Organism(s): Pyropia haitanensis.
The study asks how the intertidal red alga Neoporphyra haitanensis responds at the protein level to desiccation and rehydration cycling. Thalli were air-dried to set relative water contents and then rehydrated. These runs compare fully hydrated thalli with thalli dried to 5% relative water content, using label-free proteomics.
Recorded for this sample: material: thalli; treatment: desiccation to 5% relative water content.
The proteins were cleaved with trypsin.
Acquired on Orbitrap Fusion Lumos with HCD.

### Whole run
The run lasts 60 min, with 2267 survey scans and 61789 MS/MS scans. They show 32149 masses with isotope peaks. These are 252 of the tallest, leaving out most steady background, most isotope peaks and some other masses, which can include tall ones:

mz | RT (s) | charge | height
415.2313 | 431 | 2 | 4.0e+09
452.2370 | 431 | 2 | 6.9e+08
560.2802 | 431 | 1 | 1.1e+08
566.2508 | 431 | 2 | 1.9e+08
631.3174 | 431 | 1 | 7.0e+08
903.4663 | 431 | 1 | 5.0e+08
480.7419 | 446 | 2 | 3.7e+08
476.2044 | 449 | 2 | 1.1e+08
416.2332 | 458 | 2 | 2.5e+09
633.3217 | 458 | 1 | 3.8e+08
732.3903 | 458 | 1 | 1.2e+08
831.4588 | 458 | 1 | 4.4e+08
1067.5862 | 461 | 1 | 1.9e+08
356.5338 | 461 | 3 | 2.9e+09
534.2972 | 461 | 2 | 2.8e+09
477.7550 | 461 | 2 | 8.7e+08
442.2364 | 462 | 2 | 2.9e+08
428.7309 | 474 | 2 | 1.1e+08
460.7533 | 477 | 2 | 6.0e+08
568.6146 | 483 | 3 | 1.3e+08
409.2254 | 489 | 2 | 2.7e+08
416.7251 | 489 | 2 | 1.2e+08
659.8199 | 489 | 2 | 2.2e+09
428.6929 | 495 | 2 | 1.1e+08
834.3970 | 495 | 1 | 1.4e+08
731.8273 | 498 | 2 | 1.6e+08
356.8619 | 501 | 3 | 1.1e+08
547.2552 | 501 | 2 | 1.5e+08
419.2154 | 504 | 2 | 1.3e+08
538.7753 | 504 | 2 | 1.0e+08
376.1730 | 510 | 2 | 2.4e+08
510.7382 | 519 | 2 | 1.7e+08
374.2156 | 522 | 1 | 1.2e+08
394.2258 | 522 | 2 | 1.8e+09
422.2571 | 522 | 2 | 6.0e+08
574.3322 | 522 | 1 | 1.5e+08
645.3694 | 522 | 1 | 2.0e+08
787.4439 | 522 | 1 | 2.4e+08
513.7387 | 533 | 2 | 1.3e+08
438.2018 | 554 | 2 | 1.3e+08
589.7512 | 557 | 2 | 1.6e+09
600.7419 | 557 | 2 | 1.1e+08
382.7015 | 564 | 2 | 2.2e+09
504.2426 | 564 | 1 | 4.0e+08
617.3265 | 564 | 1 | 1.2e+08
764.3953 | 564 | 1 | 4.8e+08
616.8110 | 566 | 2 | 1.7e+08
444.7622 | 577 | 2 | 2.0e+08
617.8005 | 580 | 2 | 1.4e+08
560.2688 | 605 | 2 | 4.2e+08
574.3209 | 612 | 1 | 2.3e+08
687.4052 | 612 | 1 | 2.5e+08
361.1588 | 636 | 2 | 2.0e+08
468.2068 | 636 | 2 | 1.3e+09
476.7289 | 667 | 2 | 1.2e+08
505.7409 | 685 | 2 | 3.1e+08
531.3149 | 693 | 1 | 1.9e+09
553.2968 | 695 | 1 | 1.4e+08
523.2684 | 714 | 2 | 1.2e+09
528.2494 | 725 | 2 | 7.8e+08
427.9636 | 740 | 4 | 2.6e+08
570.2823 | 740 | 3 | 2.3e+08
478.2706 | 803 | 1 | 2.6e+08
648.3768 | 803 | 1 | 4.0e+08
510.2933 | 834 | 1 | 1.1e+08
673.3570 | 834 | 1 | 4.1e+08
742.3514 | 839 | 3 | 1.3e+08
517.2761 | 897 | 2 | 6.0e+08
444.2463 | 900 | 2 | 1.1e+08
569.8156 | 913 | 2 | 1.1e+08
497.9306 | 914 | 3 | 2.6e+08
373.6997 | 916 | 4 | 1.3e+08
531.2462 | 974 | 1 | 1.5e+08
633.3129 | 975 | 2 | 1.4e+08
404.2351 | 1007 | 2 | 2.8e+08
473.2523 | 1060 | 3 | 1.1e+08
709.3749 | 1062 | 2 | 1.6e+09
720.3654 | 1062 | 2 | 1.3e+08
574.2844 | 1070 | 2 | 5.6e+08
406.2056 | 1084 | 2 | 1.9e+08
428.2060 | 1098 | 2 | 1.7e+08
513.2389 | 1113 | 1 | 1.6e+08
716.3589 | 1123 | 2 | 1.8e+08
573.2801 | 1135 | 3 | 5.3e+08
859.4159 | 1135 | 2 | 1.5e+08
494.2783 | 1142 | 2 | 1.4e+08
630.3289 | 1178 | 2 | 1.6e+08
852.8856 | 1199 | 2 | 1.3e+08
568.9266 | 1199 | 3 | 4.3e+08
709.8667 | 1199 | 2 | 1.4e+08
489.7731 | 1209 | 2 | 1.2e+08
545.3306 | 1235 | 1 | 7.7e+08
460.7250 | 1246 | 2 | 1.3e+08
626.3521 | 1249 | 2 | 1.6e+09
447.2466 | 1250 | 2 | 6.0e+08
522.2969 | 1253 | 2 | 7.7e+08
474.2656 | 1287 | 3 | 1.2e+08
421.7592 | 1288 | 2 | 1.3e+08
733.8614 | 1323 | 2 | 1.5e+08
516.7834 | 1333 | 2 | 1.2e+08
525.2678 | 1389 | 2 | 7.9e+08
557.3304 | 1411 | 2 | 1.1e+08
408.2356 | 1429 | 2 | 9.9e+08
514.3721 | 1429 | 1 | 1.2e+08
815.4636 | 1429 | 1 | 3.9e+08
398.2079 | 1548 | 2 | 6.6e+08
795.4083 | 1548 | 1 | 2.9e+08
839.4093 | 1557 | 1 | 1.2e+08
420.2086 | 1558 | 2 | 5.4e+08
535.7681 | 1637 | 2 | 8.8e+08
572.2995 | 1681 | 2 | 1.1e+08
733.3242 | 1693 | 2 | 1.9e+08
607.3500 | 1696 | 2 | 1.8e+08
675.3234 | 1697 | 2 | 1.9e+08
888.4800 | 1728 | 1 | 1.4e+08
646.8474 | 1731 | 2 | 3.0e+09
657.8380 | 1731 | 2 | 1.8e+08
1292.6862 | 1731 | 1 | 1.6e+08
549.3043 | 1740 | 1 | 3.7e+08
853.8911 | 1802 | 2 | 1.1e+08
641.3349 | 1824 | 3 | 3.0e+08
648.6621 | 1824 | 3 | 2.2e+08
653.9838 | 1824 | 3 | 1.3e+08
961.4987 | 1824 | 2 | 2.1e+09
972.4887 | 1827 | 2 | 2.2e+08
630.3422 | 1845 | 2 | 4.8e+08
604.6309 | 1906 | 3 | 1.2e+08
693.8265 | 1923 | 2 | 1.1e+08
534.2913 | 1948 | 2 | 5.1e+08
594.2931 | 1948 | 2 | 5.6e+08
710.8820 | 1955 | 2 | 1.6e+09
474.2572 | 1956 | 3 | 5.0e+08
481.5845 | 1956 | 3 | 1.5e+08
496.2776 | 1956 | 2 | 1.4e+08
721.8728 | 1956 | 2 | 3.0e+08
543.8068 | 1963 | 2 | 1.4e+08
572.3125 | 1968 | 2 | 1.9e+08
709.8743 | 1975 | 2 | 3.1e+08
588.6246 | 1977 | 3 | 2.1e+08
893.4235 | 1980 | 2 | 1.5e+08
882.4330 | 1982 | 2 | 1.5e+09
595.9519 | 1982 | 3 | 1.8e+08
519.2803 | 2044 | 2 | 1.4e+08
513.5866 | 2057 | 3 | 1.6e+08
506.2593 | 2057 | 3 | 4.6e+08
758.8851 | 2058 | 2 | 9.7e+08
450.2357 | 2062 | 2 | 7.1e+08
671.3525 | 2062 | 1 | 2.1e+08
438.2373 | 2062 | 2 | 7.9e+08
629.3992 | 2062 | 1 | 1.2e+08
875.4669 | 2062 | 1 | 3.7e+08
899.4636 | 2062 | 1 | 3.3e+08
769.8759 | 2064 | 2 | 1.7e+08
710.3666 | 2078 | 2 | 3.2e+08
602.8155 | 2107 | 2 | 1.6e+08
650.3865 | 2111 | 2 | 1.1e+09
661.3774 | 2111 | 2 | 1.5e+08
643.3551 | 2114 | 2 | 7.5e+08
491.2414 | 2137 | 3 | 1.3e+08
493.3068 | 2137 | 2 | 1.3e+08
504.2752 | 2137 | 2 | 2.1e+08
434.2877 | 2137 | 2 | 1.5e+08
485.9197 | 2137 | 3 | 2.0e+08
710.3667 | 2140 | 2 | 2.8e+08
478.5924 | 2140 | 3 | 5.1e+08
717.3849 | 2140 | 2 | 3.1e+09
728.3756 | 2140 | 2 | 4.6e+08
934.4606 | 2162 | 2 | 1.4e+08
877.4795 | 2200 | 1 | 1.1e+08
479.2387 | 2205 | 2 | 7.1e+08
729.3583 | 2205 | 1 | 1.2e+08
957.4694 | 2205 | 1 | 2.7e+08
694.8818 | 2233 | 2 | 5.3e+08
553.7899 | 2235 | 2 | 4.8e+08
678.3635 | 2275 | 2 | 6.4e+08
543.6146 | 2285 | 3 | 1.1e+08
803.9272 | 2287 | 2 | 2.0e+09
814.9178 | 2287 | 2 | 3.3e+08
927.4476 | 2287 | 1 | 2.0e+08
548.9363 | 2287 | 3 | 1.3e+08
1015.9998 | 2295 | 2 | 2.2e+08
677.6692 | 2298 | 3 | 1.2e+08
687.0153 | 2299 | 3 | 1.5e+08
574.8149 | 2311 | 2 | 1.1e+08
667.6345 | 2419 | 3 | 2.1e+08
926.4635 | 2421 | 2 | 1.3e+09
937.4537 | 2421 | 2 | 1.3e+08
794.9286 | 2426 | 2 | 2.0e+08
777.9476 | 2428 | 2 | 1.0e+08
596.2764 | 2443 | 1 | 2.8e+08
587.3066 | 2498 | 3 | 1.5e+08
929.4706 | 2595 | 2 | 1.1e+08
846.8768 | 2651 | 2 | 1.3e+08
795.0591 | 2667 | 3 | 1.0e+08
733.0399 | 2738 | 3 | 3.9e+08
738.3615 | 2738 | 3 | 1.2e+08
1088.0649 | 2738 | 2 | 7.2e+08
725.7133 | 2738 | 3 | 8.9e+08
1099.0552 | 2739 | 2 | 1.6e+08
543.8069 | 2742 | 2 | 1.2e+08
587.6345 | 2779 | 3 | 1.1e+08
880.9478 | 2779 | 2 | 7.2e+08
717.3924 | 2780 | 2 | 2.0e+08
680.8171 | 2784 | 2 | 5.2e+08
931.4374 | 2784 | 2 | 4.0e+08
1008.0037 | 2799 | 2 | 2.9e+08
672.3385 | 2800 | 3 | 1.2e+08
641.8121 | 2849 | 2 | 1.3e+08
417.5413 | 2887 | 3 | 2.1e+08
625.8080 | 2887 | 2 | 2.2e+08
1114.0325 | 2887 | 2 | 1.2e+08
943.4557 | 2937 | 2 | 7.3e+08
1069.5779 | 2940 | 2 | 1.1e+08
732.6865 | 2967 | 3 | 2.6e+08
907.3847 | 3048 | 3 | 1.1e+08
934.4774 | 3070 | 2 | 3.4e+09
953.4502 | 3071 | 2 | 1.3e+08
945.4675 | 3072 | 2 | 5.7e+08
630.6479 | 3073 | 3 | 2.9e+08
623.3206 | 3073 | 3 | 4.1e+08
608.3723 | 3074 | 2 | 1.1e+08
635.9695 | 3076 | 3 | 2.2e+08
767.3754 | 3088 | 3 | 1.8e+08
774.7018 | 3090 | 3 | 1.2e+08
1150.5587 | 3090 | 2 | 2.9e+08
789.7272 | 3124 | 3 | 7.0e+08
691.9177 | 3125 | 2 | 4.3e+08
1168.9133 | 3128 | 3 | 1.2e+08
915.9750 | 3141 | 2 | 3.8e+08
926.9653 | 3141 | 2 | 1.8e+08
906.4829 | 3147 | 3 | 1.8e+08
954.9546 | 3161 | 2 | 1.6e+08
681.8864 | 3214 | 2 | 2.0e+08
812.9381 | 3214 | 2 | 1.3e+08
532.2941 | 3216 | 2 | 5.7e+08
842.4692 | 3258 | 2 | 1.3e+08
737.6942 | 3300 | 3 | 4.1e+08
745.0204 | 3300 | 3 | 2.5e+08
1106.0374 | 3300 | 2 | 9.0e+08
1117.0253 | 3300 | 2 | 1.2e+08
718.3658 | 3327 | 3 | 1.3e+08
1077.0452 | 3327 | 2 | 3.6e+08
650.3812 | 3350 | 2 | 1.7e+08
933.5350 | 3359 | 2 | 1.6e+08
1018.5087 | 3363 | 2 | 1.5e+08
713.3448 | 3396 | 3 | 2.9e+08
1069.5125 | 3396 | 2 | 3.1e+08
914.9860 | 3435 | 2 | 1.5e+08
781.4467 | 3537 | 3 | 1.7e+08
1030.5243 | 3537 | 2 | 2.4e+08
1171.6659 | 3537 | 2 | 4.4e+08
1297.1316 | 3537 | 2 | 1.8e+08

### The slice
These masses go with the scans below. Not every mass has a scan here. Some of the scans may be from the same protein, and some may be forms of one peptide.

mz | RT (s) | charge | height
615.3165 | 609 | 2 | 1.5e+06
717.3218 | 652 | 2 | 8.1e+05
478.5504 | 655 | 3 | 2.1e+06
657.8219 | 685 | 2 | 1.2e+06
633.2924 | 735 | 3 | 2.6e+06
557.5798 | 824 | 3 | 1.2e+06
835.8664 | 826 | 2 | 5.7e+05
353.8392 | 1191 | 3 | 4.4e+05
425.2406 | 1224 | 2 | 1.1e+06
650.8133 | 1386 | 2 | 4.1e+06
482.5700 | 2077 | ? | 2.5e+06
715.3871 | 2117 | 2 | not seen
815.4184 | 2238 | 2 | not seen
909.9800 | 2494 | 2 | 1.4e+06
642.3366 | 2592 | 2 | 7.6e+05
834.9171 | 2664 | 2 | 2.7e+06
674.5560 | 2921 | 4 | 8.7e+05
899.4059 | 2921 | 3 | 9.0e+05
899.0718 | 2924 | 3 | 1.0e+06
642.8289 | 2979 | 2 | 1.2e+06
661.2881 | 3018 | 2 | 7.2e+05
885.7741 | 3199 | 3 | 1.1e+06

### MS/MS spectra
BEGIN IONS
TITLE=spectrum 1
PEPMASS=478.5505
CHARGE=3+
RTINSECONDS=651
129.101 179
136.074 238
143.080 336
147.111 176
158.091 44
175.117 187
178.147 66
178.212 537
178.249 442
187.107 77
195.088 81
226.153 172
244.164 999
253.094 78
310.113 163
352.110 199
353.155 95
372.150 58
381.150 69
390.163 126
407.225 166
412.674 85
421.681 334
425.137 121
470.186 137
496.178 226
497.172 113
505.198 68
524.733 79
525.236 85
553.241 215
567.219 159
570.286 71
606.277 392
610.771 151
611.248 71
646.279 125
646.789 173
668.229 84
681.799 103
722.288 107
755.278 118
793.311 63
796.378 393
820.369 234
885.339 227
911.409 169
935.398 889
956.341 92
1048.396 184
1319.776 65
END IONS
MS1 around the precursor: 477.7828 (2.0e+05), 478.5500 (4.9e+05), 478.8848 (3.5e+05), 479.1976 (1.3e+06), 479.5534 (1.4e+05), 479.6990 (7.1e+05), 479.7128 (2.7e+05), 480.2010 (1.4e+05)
Possible peptides:
- AAADGHDPEYYPK (high, 99%)
Assigned peaks:
  129.101 y1-H2O
  136.074 imm. Y
  143.080 b2
  147.111 y1
  226.153 y2-H2O
  244.164 y2
  310.113 int. DGH
  372.150 int. PEY-H2O
  381.150 int. ADGH
  390.163 int. PEY
  407.225 y3
  425.137 int. DGHD
  505.198 b10-H2O(2+)
  524.733 y8(2+)
  525.236 y8(2+) iso1
  553.241 y9(2+)
  570.286 y4
  610.771 y10(2+)
  646.279 y11(2+)
  681.799 y12(2+)
  796.378 y6
  911.409 y7

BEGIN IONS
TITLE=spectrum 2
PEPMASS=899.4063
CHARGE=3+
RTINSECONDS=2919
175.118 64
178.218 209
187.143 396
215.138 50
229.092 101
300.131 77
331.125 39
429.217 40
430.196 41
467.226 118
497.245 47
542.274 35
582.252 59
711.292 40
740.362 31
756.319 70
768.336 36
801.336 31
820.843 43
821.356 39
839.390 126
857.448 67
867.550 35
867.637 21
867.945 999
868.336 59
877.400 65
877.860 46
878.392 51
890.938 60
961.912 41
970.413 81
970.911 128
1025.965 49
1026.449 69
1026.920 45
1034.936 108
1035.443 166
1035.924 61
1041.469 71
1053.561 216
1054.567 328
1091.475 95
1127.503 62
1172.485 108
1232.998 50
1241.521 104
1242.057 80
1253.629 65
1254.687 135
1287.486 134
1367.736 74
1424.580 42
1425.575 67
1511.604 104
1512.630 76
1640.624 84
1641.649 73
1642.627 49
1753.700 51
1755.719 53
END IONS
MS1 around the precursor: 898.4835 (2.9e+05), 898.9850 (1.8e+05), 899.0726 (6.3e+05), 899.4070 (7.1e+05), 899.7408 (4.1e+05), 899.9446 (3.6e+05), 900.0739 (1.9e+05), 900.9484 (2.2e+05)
Possible peptides:
- TINNALEWLESHDMSDKEDYER via the M+1 peak (high, 98%)
Assigned peaks:
  175.118 y1
  187.143 a2
  215.138 b2
  300.131 int. NNA
  429.217 int. LEW
  467.226 y3
  497.245 b5-NH3
  582.252 y4
  711.292 y5
  756.319 y12(2+)
  820.843 y13(2+)
  839.390 y6
  961.912 y15-NH3(2+)
  970.413 y15(2+)
  970.911 y15(2+) iso1
  1034.936 y16(2+)
  1035.443 y16(2+) iso1
  1041.469 y8
  1091.475 y17(2+)
  1172.485 y9
  1253.629 b11-H2O
  1424.580 y11
  1425.575 y11 iso1
  1511.604 y12
  1640.624 y13
  1753.700 y14

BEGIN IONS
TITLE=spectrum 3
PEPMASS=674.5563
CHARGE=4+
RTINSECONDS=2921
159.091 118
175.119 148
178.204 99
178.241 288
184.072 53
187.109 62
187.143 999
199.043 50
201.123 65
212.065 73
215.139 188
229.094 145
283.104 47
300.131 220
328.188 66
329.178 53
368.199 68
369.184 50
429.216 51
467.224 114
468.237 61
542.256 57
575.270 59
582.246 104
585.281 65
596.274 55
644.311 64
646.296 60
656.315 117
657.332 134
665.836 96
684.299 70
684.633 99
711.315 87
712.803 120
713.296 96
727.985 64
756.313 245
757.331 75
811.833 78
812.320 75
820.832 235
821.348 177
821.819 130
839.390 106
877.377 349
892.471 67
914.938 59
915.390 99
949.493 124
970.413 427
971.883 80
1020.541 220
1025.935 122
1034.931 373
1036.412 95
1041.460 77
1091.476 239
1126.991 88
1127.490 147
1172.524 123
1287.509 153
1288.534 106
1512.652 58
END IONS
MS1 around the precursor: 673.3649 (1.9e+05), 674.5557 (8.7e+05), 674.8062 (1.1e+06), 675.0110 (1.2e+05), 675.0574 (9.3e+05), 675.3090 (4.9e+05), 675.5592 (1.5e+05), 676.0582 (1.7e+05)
Possible peptides:
- TINNALEWLESHDMSDKEDYER (high, 99%)
Assigned peaks:
  159.091 imm. W
  175.119 y1
  187.143 a2
  215.139 b2
  229.094 int. NN
  300.131 int. NNA
  329.178 b3
  429.216 int. LEW
  467.224 y3
  582.246 y4
  712.803 y11(2+)
  727.985 y17(3+)
  756.313 y12(2+)
  811.833 y13-H2O(2+)
  812.320 y13-NH3(2+)
  820.832 y13(2+)
  839.390 y6
  877.377 y14(2+)
  970.413 y15(2+)
  1025.935 y16-H2O(2+)
  1034.931 y16(2+)
  1041.460 y8
  1091.476 y17(2+)
  1126.991 y18(2+)
  1127.490 y18(2+) iso1
  1287.509 y10

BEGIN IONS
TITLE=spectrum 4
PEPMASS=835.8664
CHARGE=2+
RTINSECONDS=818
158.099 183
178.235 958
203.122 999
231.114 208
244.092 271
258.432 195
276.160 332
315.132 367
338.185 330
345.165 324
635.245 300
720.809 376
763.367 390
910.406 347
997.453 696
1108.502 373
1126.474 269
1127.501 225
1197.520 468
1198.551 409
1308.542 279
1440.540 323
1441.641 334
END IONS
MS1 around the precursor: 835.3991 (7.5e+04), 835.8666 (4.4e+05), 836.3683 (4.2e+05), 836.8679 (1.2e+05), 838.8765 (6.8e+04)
Possible peptides:
- MVNEAESFKDEDEK (high, 99%)
Assigned peaks:
  203.122 a2
  231.114 b2
  244.092 int. NE
  276.160 y2
  345.165 b3
  635.245 y5
  720.809 y12(2+)
  910.406 y7
  997.453 y8
  1126.474 y9
  1197.520 y10
  1308.542 y11-H2O

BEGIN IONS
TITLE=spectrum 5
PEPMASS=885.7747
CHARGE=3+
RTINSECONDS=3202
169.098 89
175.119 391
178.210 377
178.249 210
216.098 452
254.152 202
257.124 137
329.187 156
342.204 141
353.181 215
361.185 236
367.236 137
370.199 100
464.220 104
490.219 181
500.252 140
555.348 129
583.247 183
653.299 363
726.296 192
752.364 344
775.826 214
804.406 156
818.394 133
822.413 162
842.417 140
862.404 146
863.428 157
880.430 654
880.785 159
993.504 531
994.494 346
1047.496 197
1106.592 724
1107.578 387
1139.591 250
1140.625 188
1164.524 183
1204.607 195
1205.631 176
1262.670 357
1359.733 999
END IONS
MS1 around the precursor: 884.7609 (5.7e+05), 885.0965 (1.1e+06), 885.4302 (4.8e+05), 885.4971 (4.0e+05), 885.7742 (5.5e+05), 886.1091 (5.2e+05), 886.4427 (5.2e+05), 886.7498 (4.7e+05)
Possible peptides:
- QQIFSTYADNQPGVLIQVYEGER (high, 99%)
Assigned peaks:
  175.119 y1
  254.152 int. PGV
  257.124 b2
  353.181 b3-NH3
  361.185 y3
  367.236 int. PGVL
  490.219 y4
  500.252 b4-NH3
  653.299 y5
  752.364 y6
  862.404 y7-H2O
  880.430 y7
  993.504 y8
  1106.592 y9
  1205.631 y10
  1262.670 y11
  1359.733 y12

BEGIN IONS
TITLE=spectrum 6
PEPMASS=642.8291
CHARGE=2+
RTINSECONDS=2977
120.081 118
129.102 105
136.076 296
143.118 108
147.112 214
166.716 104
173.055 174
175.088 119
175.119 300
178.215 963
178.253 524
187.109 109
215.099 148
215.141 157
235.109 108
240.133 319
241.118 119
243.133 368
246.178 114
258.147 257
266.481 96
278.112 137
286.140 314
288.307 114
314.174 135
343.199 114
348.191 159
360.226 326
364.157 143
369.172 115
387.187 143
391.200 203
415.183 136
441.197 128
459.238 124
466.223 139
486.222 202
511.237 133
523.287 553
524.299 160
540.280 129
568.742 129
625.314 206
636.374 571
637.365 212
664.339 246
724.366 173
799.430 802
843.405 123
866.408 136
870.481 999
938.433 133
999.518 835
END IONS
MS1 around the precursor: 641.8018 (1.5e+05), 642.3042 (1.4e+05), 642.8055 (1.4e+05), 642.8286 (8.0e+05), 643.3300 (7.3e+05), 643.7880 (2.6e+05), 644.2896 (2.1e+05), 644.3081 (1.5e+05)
Possible peptides:
- N[Deamidated]GLEAYLYNVK (high, 98%)
Assigned peaks:
  129.102 y1-H2O
  136.076 imm. Y
  147.112 y1
  173.055 b2
  215.141 int. LE-CO
  235.109 int. AY
  243.133 int. LE
  246.178 y2
  258.147 a3
  278.112 int. YN
  286.140 b3
  314.174 int. LEA
  343.199 y3-NH3
  348.191 int. AYL
  360.226 y3
  387.187 a4
  391.200 int. LYN
  415.183 b4
  486.222 b5
  523.287 y4
  636.374 y5
  799.430 y6
  870.481 y7
  999.518 y8

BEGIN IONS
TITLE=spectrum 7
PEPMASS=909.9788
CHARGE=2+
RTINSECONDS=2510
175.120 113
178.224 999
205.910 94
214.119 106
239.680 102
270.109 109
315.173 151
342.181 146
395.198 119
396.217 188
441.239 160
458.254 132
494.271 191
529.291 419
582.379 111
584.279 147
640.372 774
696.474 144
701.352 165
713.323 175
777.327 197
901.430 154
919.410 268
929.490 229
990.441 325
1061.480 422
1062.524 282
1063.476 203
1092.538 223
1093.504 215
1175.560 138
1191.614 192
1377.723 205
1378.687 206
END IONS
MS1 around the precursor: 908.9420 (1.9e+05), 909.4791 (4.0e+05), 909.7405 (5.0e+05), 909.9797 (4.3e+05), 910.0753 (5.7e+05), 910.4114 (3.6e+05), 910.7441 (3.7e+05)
Possible peptides:
- AGVNVSVVYGTMPPEAVK via the M+1 peak (fairly high, 90%)
Assigned peaks:
  342.181 b4
  395.198 int. PPEA
  640.372 y6
  929.490 y9
  1092.538 y10
  1191.614 y11
  1377.723 y13

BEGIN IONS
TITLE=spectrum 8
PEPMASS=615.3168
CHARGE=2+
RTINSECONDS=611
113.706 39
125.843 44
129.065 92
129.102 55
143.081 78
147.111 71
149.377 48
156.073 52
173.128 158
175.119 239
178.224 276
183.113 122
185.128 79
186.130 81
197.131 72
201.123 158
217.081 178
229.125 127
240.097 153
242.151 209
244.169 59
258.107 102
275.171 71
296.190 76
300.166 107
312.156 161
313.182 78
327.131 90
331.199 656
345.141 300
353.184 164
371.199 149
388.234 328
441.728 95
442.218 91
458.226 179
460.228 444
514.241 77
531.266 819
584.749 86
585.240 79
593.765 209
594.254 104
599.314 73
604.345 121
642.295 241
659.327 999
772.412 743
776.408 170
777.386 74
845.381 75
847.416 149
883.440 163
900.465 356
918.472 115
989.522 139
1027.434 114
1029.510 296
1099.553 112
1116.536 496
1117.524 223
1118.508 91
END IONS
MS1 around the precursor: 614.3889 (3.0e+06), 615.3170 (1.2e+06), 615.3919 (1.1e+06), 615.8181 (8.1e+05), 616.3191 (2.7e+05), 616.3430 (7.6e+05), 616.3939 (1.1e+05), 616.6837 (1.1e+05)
Possible peptides:
- ISEQLQAGNNR (high, 99%)
Assigned peaks:
  129.065 int. AG
  173.128 a2
  175.119 y1
  183.113 b2-H2O
  201.123 b2
  217.081 int. SE
  240.097 int. EQ-H2O
  242.151 int. QL
  258.107 int. EQ
  312.156 b3-H2O
  327.131 int. SEQ-H2O
  345.141 int. SEQ
  442.218 y8-NH3(2+)
  458.226 b4
  460.228 y4
  514.241 y5-NH3
  531.266 y5
  642.295 y6-NH3
  659.327 y6
  772.412 y7
  883.440 y8-NH3
  900.465 y8
  1029.510 y9
  1116.536 y10

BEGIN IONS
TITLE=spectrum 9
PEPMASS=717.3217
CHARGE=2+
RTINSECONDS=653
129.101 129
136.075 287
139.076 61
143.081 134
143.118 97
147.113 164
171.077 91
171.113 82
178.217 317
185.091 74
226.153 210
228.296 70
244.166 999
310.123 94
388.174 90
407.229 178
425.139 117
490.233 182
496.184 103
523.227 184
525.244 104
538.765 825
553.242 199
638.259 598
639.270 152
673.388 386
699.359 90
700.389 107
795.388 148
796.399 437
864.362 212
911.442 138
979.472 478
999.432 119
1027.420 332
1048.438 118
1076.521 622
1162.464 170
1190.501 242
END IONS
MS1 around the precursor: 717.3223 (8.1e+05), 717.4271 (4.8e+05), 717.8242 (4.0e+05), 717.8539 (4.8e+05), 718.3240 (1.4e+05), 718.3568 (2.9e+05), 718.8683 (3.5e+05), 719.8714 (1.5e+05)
The same neutral mass as scan 1, at another charge and at about the same time. Recurring here: scan 1's b2, y1, y2, y3 and y9(2+).
Possible peptides:
- AAADGHDPEYYPK (high, 99%)
Assigned peaks:
  129.101 y1-H2O
  136.075 imm. Y
  143.081 b2
  147.113 y1
  226.153 y2-H2O
  244.166 y2
  407.229 y3
  523.227 b6
  553.242 y9(2+)
  638.259 b7
  796.399 y6
  864.362 b9
  1027.420 b10

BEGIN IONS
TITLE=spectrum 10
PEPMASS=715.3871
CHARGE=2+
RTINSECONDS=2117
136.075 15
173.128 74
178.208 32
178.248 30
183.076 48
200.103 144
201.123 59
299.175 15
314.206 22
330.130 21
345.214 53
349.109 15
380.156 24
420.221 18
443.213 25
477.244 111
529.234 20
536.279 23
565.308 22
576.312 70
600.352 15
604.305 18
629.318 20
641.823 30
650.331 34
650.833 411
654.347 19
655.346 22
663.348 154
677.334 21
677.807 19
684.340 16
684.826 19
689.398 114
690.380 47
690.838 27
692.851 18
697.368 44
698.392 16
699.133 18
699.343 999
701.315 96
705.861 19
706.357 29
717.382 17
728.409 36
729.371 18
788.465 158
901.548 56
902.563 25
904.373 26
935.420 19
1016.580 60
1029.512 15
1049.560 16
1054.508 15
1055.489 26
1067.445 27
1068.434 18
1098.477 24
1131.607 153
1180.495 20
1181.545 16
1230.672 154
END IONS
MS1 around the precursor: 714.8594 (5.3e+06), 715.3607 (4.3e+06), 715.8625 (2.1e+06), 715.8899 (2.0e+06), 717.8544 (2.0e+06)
Possible peptides:
- AQVDDIVLVGGSTR (high, 99%)
Assigned peaks:
  183.076 b2-NH3
  200.103 b2
  299.175 b3
  330.130 int. VDD
  420.221 y4
  443.213 int. VDDI
  477.244 y5
  529.234 b5
  576.312 y6
  689.398 y7
  788.465 y8
  901.548 y9
  1016.580 y10
  1049.560 b11-H2O
  1131.607 y11
  1230.672 y12

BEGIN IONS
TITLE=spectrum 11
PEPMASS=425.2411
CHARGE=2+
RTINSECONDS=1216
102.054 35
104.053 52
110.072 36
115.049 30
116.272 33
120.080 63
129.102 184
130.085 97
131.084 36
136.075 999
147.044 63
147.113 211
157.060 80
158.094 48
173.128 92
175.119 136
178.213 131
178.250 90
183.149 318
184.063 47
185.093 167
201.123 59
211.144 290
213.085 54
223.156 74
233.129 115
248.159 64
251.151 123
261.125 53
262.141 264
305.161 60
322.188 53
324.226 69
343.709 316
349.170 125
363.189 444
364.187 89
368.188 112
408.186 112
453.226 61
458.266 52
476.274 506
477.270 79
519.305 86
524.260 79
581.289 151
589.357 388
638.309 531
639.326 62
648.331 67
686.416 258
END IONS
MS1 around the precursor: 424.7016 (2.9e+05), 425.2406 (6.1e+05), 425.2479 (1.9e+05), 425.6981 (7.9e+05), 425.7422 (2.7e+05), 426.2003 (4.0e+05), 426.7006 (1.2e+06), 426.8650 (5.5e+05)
Possible peptides:
- YPIITDK (high, 99%)
Assigned peaks:
  129.102 y1-H2O
  130.085 y1-NH3
  136.075 imm. Y
  147.113 y1
  183.149 int. PI-CO
  211.144 int. PI
  233.129 a2
  261.125 b2
  262.141 y2
  343.709 y6(2+)
  363.189 y3
  458.266 y4-H2O
  476.274 y4
  589.357 y5
  686.416 y6

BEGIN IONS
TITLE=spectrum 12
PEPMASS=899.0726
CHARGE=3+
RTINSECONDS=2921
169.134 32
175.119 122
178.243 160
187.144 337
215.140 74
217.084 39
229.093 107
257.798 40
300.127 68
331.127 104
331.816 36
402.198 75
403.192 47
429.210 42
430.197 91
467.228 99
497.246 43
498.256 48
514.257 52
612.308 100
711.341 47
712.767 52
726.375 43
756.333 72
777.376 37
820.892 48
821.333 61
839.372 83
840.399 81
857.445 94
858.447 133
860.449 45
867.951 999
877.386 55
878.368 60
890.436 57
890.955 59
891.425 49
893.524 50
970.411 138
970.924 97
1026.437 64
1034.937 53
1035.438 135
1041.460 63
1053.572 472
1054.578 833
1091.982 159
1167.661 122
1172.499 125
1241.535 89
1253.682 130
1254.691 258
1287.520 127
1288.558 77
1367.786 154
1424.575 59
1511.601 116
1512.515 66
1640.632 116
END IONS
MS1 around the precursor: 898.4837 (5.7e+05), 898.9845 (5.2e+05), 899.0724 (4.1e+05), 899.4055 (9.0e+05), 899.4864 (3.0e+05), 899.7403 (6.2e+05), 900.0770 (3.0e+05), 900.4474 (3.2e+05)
The same neutral mass as scan 3, at another charge and at about the same time. Shared peaks include scan 3's b2, y1, y3, y8, y10, y14(2+), y15(2+) and y16(2+).
Possible peptides:
- TINNALEWLESHDMSDKEDYER (high, 99%)
Assigned peaks:
  175.119 y1
  187.144 a2
  215.140 b2
  467.228 y3
  514.257 b5
  877.386 y14(2+)
  970.411 y15(2+)
  1026.437 y16-NH3(2+)
  1034.937 y16(2+)
  1041.460 y8
  1172.499 y9
  1287.520 y10
  1288.558 y21-H2O(2+)
  1424.575 y11
  1511.601 y12
  1640.632 y13
Another precursor seems to contribute: SENVLSLPVPVEAATNR (2+, m/z 898.48): b2 217.084, b3 331.127, b4 430.197, y8 857.445, y10 1053.572, y12 1253.682

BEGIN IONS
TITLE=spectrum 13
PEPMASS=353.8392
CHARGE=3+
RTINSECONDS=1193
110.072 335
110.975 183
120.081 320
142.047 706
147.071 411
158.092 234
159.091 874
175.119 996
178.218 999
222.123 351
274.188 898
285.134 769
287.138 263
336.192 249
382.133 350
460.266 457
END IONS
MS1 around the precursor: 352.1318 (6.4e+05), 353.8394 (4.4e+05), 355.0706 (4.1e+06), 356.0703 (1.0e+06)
Possible peptides:
- FHEDAWVR (medium, 75%)
Assigned peaks:
  110.072 imm. H
  120.081 imm. F
  158.092 y1-NH3
  159.091 imm. W
  175.119 y1
  222.123 y3-NH3(2+)
  274.188 y2
  285.134 b2
  382.133 int. HED
  460.266 y3

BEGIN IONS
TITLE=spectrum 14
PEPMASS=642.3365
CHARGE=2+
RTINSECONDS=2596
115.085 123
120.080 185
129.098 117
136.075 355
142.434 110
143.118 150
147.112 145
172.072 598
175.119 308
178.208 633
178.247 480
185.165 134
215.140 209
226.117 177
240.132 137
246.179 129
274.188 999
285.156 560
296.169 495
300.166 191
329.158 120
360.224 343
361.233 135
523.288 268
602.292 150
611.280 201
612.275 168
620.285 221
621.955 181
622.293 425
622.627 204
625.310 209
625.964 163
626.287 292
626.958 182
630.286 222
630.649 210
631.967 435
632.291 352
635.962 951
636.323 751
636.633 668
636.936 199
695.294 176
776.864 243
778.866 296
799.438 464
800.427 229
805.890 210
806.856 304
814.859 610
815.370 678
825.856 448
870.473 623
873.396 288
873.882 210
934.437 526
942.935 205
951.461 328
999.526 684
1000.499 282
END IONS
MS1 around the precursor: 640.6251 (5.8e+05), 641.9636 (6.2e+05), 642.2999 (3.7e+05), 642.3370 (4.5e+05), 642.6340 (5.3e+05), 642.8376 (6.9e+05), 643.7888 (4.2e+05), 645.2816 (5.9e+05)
Against scan 6, this peptide measures about 0.99 Da lighter. Shared peaks include scan 6's y1, y2, y3, y4, y6 and y7. Moved by the same mass: scan 6's b2 to 172.072, b3 to 285.156.
Possible peptides:
- NGLEAYLYNVK (high, 99%)
Assigned peaks:
  136.075 imm. Y
  147.112 y1
  172.072 b2
  246.179 y2
  285.156 b3
  360.224 y3
  523.288 y4
  630.286 b6-H2O
  799.438 y6
  870.473 y7

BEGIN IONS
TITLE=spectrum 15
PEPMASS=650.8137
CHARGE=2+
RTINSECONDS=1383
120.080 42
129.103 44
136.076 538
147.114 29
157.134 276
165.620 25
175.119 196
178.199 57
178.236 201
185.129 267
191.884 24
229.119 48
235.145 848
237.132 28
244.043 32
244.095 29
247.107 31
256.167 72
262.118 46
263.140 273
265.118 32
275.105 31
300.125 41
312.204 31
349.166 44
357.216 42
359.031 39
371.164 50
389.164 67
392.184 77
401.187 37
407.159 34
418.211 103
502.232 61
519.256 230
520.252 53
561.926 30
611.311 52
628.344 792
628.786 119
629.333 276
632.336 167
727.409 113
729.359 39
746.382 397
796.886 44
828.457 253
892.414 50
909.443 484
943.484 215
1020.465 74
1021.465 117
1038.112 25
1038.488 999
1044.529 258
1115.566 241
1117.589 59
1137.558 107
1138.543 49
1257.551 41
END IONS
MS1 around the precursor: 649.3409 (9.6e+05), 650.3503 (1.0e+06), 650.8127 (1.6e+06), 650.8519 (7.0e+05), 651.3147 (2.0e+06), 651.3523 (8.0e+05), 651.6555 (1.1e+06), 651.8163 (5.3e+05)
Possible peptides:
- YVEYNLTQDR (high, 99%)
Assigned peaks:
  136.076 imm. Y
  175.119 y1
  229.119 int. VE
  235.145 a2
  244.095 int. QD
  263.140 b2
  392.184 b3
  407.159 int. EYN
  418.211 y3
  502.232 y4-NH3
  519.256 y4
  632.336 y5
  729.359 y6-NH3
  746.382 y6
  892.414 y7-NH3
  909.443 y7
  1020.465 y8-H2O
  1021.465 y8-NH3
  1038.488 y8
  1137.558 y9

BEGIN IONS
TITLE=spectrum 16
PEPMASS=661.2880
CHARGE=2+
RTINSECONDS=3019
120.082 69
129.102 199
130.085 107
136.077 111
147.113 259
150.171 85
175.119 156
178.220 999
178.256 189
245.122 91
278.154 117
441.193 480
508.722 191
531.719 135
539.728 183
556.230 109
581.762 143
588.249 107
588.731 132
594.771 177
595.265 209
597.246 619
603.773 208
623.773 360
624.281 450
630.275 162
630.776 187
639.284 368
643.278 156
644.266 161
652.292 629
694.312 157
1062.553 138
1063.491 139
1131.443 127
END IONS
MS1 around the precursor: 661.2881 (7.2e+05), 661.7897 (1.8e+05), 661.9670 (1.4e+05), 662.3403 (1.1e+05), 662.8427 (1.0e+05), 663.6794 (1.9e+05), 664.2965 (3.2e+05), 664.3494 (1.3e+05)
Possible peptides: no confident match

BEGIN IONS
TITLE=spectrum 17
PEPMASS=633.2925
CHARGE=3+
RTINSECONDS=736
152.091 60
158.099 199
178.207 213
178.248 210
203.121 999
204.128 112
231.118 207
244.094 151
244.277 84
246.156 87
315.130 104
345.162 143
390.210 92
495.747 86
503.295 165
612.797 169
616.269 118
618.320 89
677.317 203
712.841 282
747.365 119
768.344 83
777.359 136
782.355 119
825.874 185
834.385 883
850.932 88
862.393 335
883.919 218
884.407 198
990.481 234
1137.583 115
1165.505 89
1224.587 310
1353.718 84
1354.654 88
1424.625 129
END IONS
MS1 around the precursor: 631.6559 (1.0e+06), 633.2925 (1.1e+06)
Compared with scan 4, the neutral mass is about 227.14 Da heavier. The peaks in common include scan 4's b2 and b3. Moved by the same mass, divided by the ion's charge: that scan's y2 to 503.295 (y4 here), y5 to 862.393 (y7 here), y8 to 1224.587 (y10 here), y12(2+) to 834.385 (y14(2+) here).
Possible peptides:
- MVNEAESFKDEDEKAR (high, 99%)
Assigned peaks:
  203.121 a2
  231.118 b2
  244.094 int. NE
  246.156 y2
  315.130 int. NEA
  345.162 b3
  495.747 y8(2+)
  503.295 y4
  612.797 y10(2+)
  618.320 y5
  677.317 y11(2+)
  712.841 y12(2+)
  747.365 y6
  768.344 y13-H2O(2+)
  777.359 y13(2+)
  825.874 y14-NH3(2+)
  834.385 y14(2+)
  862.393 y7
  883.919 y15(2+)
  990.481 y8
  1224.587 y10

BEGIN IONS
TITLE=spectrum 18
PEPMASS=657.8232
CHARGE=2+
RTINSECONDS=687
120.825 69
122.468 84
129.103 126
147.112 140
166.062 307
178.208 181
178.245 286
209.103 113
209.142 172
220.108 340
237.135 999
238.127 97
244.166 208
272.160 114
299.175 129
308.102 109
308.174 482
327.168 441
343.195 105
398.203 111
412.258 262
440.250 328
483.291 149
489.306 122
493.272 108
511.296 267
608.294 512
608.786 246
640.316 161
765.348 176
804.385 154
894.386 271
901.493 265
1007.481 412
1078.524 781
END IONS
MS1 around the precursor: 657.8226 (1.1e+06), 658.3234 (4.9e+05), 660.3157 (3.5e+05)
Possible peptides:
- VHAIETEMEQK (high, 99%)
Assigned peaks:
  129.103 y1-H2O
  147.112 y1
  209.103 int. HA
  209.142 a2
  237.135 b2
  308.174 b3
  608.294 y10(2+)
  765.348 y6
  894.386 y7
  1007.481 y8
  1078.524 y9

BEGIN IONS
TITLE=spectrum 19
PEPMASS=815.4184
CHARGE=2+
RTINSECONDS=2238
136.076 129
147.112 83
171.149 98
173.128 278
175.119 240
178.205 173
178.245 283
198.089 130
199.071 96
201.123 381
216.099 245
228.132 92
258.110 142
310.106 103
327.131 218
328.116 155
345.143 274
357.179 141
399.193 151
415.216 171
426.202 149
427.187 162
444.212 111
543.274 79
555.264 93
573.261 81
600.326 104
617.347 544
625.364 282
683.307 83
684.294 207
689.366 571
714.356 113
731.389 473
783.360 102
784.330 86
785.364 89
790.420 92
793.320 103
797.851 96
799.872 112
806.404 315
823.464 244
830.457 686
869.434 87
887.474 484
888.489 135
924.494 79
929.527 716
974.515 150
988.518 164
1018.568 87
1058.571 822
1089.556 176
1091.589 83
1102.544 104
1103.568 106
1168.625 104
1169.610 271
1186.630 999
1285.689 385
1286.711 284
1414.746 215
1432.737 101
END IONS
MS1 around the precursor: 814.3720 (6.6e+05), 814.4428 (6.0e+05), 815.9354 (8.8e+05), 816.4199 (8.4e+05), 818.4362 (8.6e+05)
Possible peptides:
- QSEVQEVVNPIMTR (high, 99%)
Assigned peaks:
  175.119 y1
  198.089 b2-H2O
  199.071 b2-NH3
  216.099 b2
  258.110 int. QE
  327.131 b3-H2O
  328.116 b3-NH3
  345.143 b3
  357.179 int. EVQ
  426.202 b4-H2O
  427.187 b4-NH3
  444.212 b4
  600.326 y5-NH3
  617.347 y5
  683.307 b6-H2O
  714.356 y6-NH3
  731.389 y6
  783.360 b7-NH3
  830.457 y7
  929.527 y8
  1058.571 y9
  1168.625 y10-H2O
  1169.610 y10-NH3
  1186.630 y10
  1285.689 y11
  1414.746 y12

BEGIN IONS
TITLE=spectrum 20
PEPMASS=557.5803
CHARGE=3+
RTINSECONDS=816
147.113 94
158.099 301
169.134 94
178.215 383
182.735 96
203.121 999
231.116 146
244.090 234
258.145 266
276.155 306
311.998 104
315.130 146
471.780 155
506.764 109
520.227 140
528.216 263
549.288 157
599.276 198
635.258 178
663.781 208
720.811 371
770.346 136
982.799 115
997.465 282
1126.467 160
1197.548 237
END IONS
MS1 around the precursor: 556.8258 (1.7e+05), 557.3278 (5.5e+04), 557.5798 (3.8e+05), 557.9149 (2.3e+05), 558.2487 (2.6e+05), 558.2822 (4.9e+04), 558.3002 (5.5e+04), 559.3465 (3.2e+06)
The same neutral mass as scan 4, at another charge and at about the same time. Recurring here: that scan's b2, y2, y5, y8 and y12(2+).
Possible peptides:
- MVNEAESFKDEDEK (high, 99%)
Assigned peaks:
  147.113 y1
  203.121 a2
  231.116 b2
  258.145 y2-H2O
  276.155 y2
  315.130 int. NEA
  520.227 y4
  528.216 b5-NH3
  599.276 y10(2+)
  635.258 y5
  663.781 y11(2+)
  720.811 y12(2+)
  770.346 y13(2+)
  997.465 y8
  1197.548 y10

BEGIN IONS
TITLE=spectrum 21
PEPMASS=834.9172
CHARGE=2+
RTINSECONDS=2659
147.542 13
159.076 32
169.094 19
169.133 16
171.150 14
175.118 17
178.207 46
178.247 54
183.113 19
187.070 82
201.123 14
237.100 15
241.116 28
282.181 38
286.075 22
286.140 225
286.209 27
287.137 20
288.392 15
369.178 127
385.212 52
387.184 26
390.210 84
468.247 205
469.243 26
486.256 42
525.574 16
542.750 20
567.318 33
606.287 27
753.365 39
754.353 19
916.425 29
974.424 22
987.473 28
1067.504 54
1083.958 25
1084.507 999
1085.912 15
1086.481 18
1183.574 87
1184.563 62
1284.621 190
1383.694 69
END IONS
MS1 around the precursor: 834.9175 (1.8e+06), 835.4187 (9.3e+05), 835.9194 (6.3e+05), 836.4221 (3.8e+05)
Possible peptides:
- DAVVTVPAYFTDSQR (high, 99%)
Assigned peaks:
  159.076 a2
  175.118 y1
  183.113 int. VT-H2O
  187.070 b2
  201.123 int. VT
  286.140 b3
  385.212 b4
  390.210 y3
  468.247 b5-H2O
  486.256 b5
  542.750 y9(2+)
  567.318 b6-H2O
  606.287 y5
  753.365 y6
  916.425 y7
  1084.507 y9
  1183.574 y10
  1284.621 y11
  1383.694 y12

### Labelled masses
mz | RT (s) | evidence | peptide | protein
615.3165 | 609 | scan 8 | ISEQLQAGNNR | Uncharacterized protein (A0ACC3BUX2)
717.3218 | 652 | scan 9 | AAADGHDPEYYPK | Uncharacterized protein (A0ACC3BWU5)
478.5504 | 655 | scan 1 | AAADGHDPEYYPK | Uncharacterized protein (A0ACC3BWU5)
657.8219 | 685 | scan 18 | VHAIETEMEQK | Uncharacterized protein (A0ACC3BUX2)
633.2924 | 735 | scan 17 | MVNEAESFKDEDEKAR | HSP70-2
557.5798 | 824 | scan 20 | MVNEAESFKDEDEK | HSP70-2
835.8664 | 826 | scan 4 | MVNEAESFKDEDEK | HSP70-2
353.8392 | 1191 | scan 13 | FHEDAWVR (uncertain) | Uncharacterized protein (A0ACC3BWU5), if the peptide is right
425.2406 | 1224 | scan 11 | YPIITDK | rpl23
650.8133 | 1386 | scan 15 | YVEYNLTQDR | Uncharacterized protein (A0ACC3BWU5)
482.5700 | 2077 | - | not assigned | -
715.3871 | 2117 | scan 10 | AQVDDIVLVGGSTR | HSP70-2
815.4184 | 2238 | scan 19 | QSEVQEVVNPIMTR | HSP70-2
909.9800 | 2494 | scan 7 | AGVNVSVVYGTMPPEAVK via the M+1 peak | Uncharacterized protein (A0ACC3BWU5)
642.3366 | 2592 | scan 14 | NGLEAYLYNVK | HSP70-2
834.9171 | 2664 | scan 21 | DAVVTVPAYFTDSQR | HSP70-2
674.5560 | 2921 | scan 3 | TINNALEWLESHDMSDKEDYER | HSP70-2
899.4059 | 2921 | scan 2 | TINNALEWLESHDMSDKEDYER via the M+1 peak | HSP70-2
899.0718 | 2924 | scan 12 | TINNALEWLESHDMSDKEDYER | HSP70-2
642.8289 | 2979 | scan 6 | N[Deamidated]GLEAYLYNVK | HSP70-2
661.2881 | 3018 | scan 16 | not assigned | -
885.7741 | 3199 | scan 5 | QQIFSTYADNQPGVLIQVYEGER | HSP70-2

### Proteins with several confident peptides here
- Scans 1, 7, 9 and 15: 3 peptides of Uncharacterized protein (I4F81_005084, A0ACC3BWU5, Pyropia yezoensis). These scans cover residues 142-159, 240-252 and 330-339 of its 390 residues. Scan 13 may belong here too.
- Scans 2, 3, 4, 5, 6, 10, 12, 14, 17, 19, 20 and 21: 8 peptides of Heat shock protein 70-2 (HSP70-2, V9VFS4, Pyropia haitanensis). These scans cover residues 142-156, 335-348, 431-453, 524-539, 546-556, 580-601 and 603-616 of its 668 residues.
- Scans 8 and 18: 2 peptides of Uncharacterized protein (I4F81_004421, A0ACC3BUX2, Pyropia yezoensis). These scans cover residues 88-109 of its 131 residues.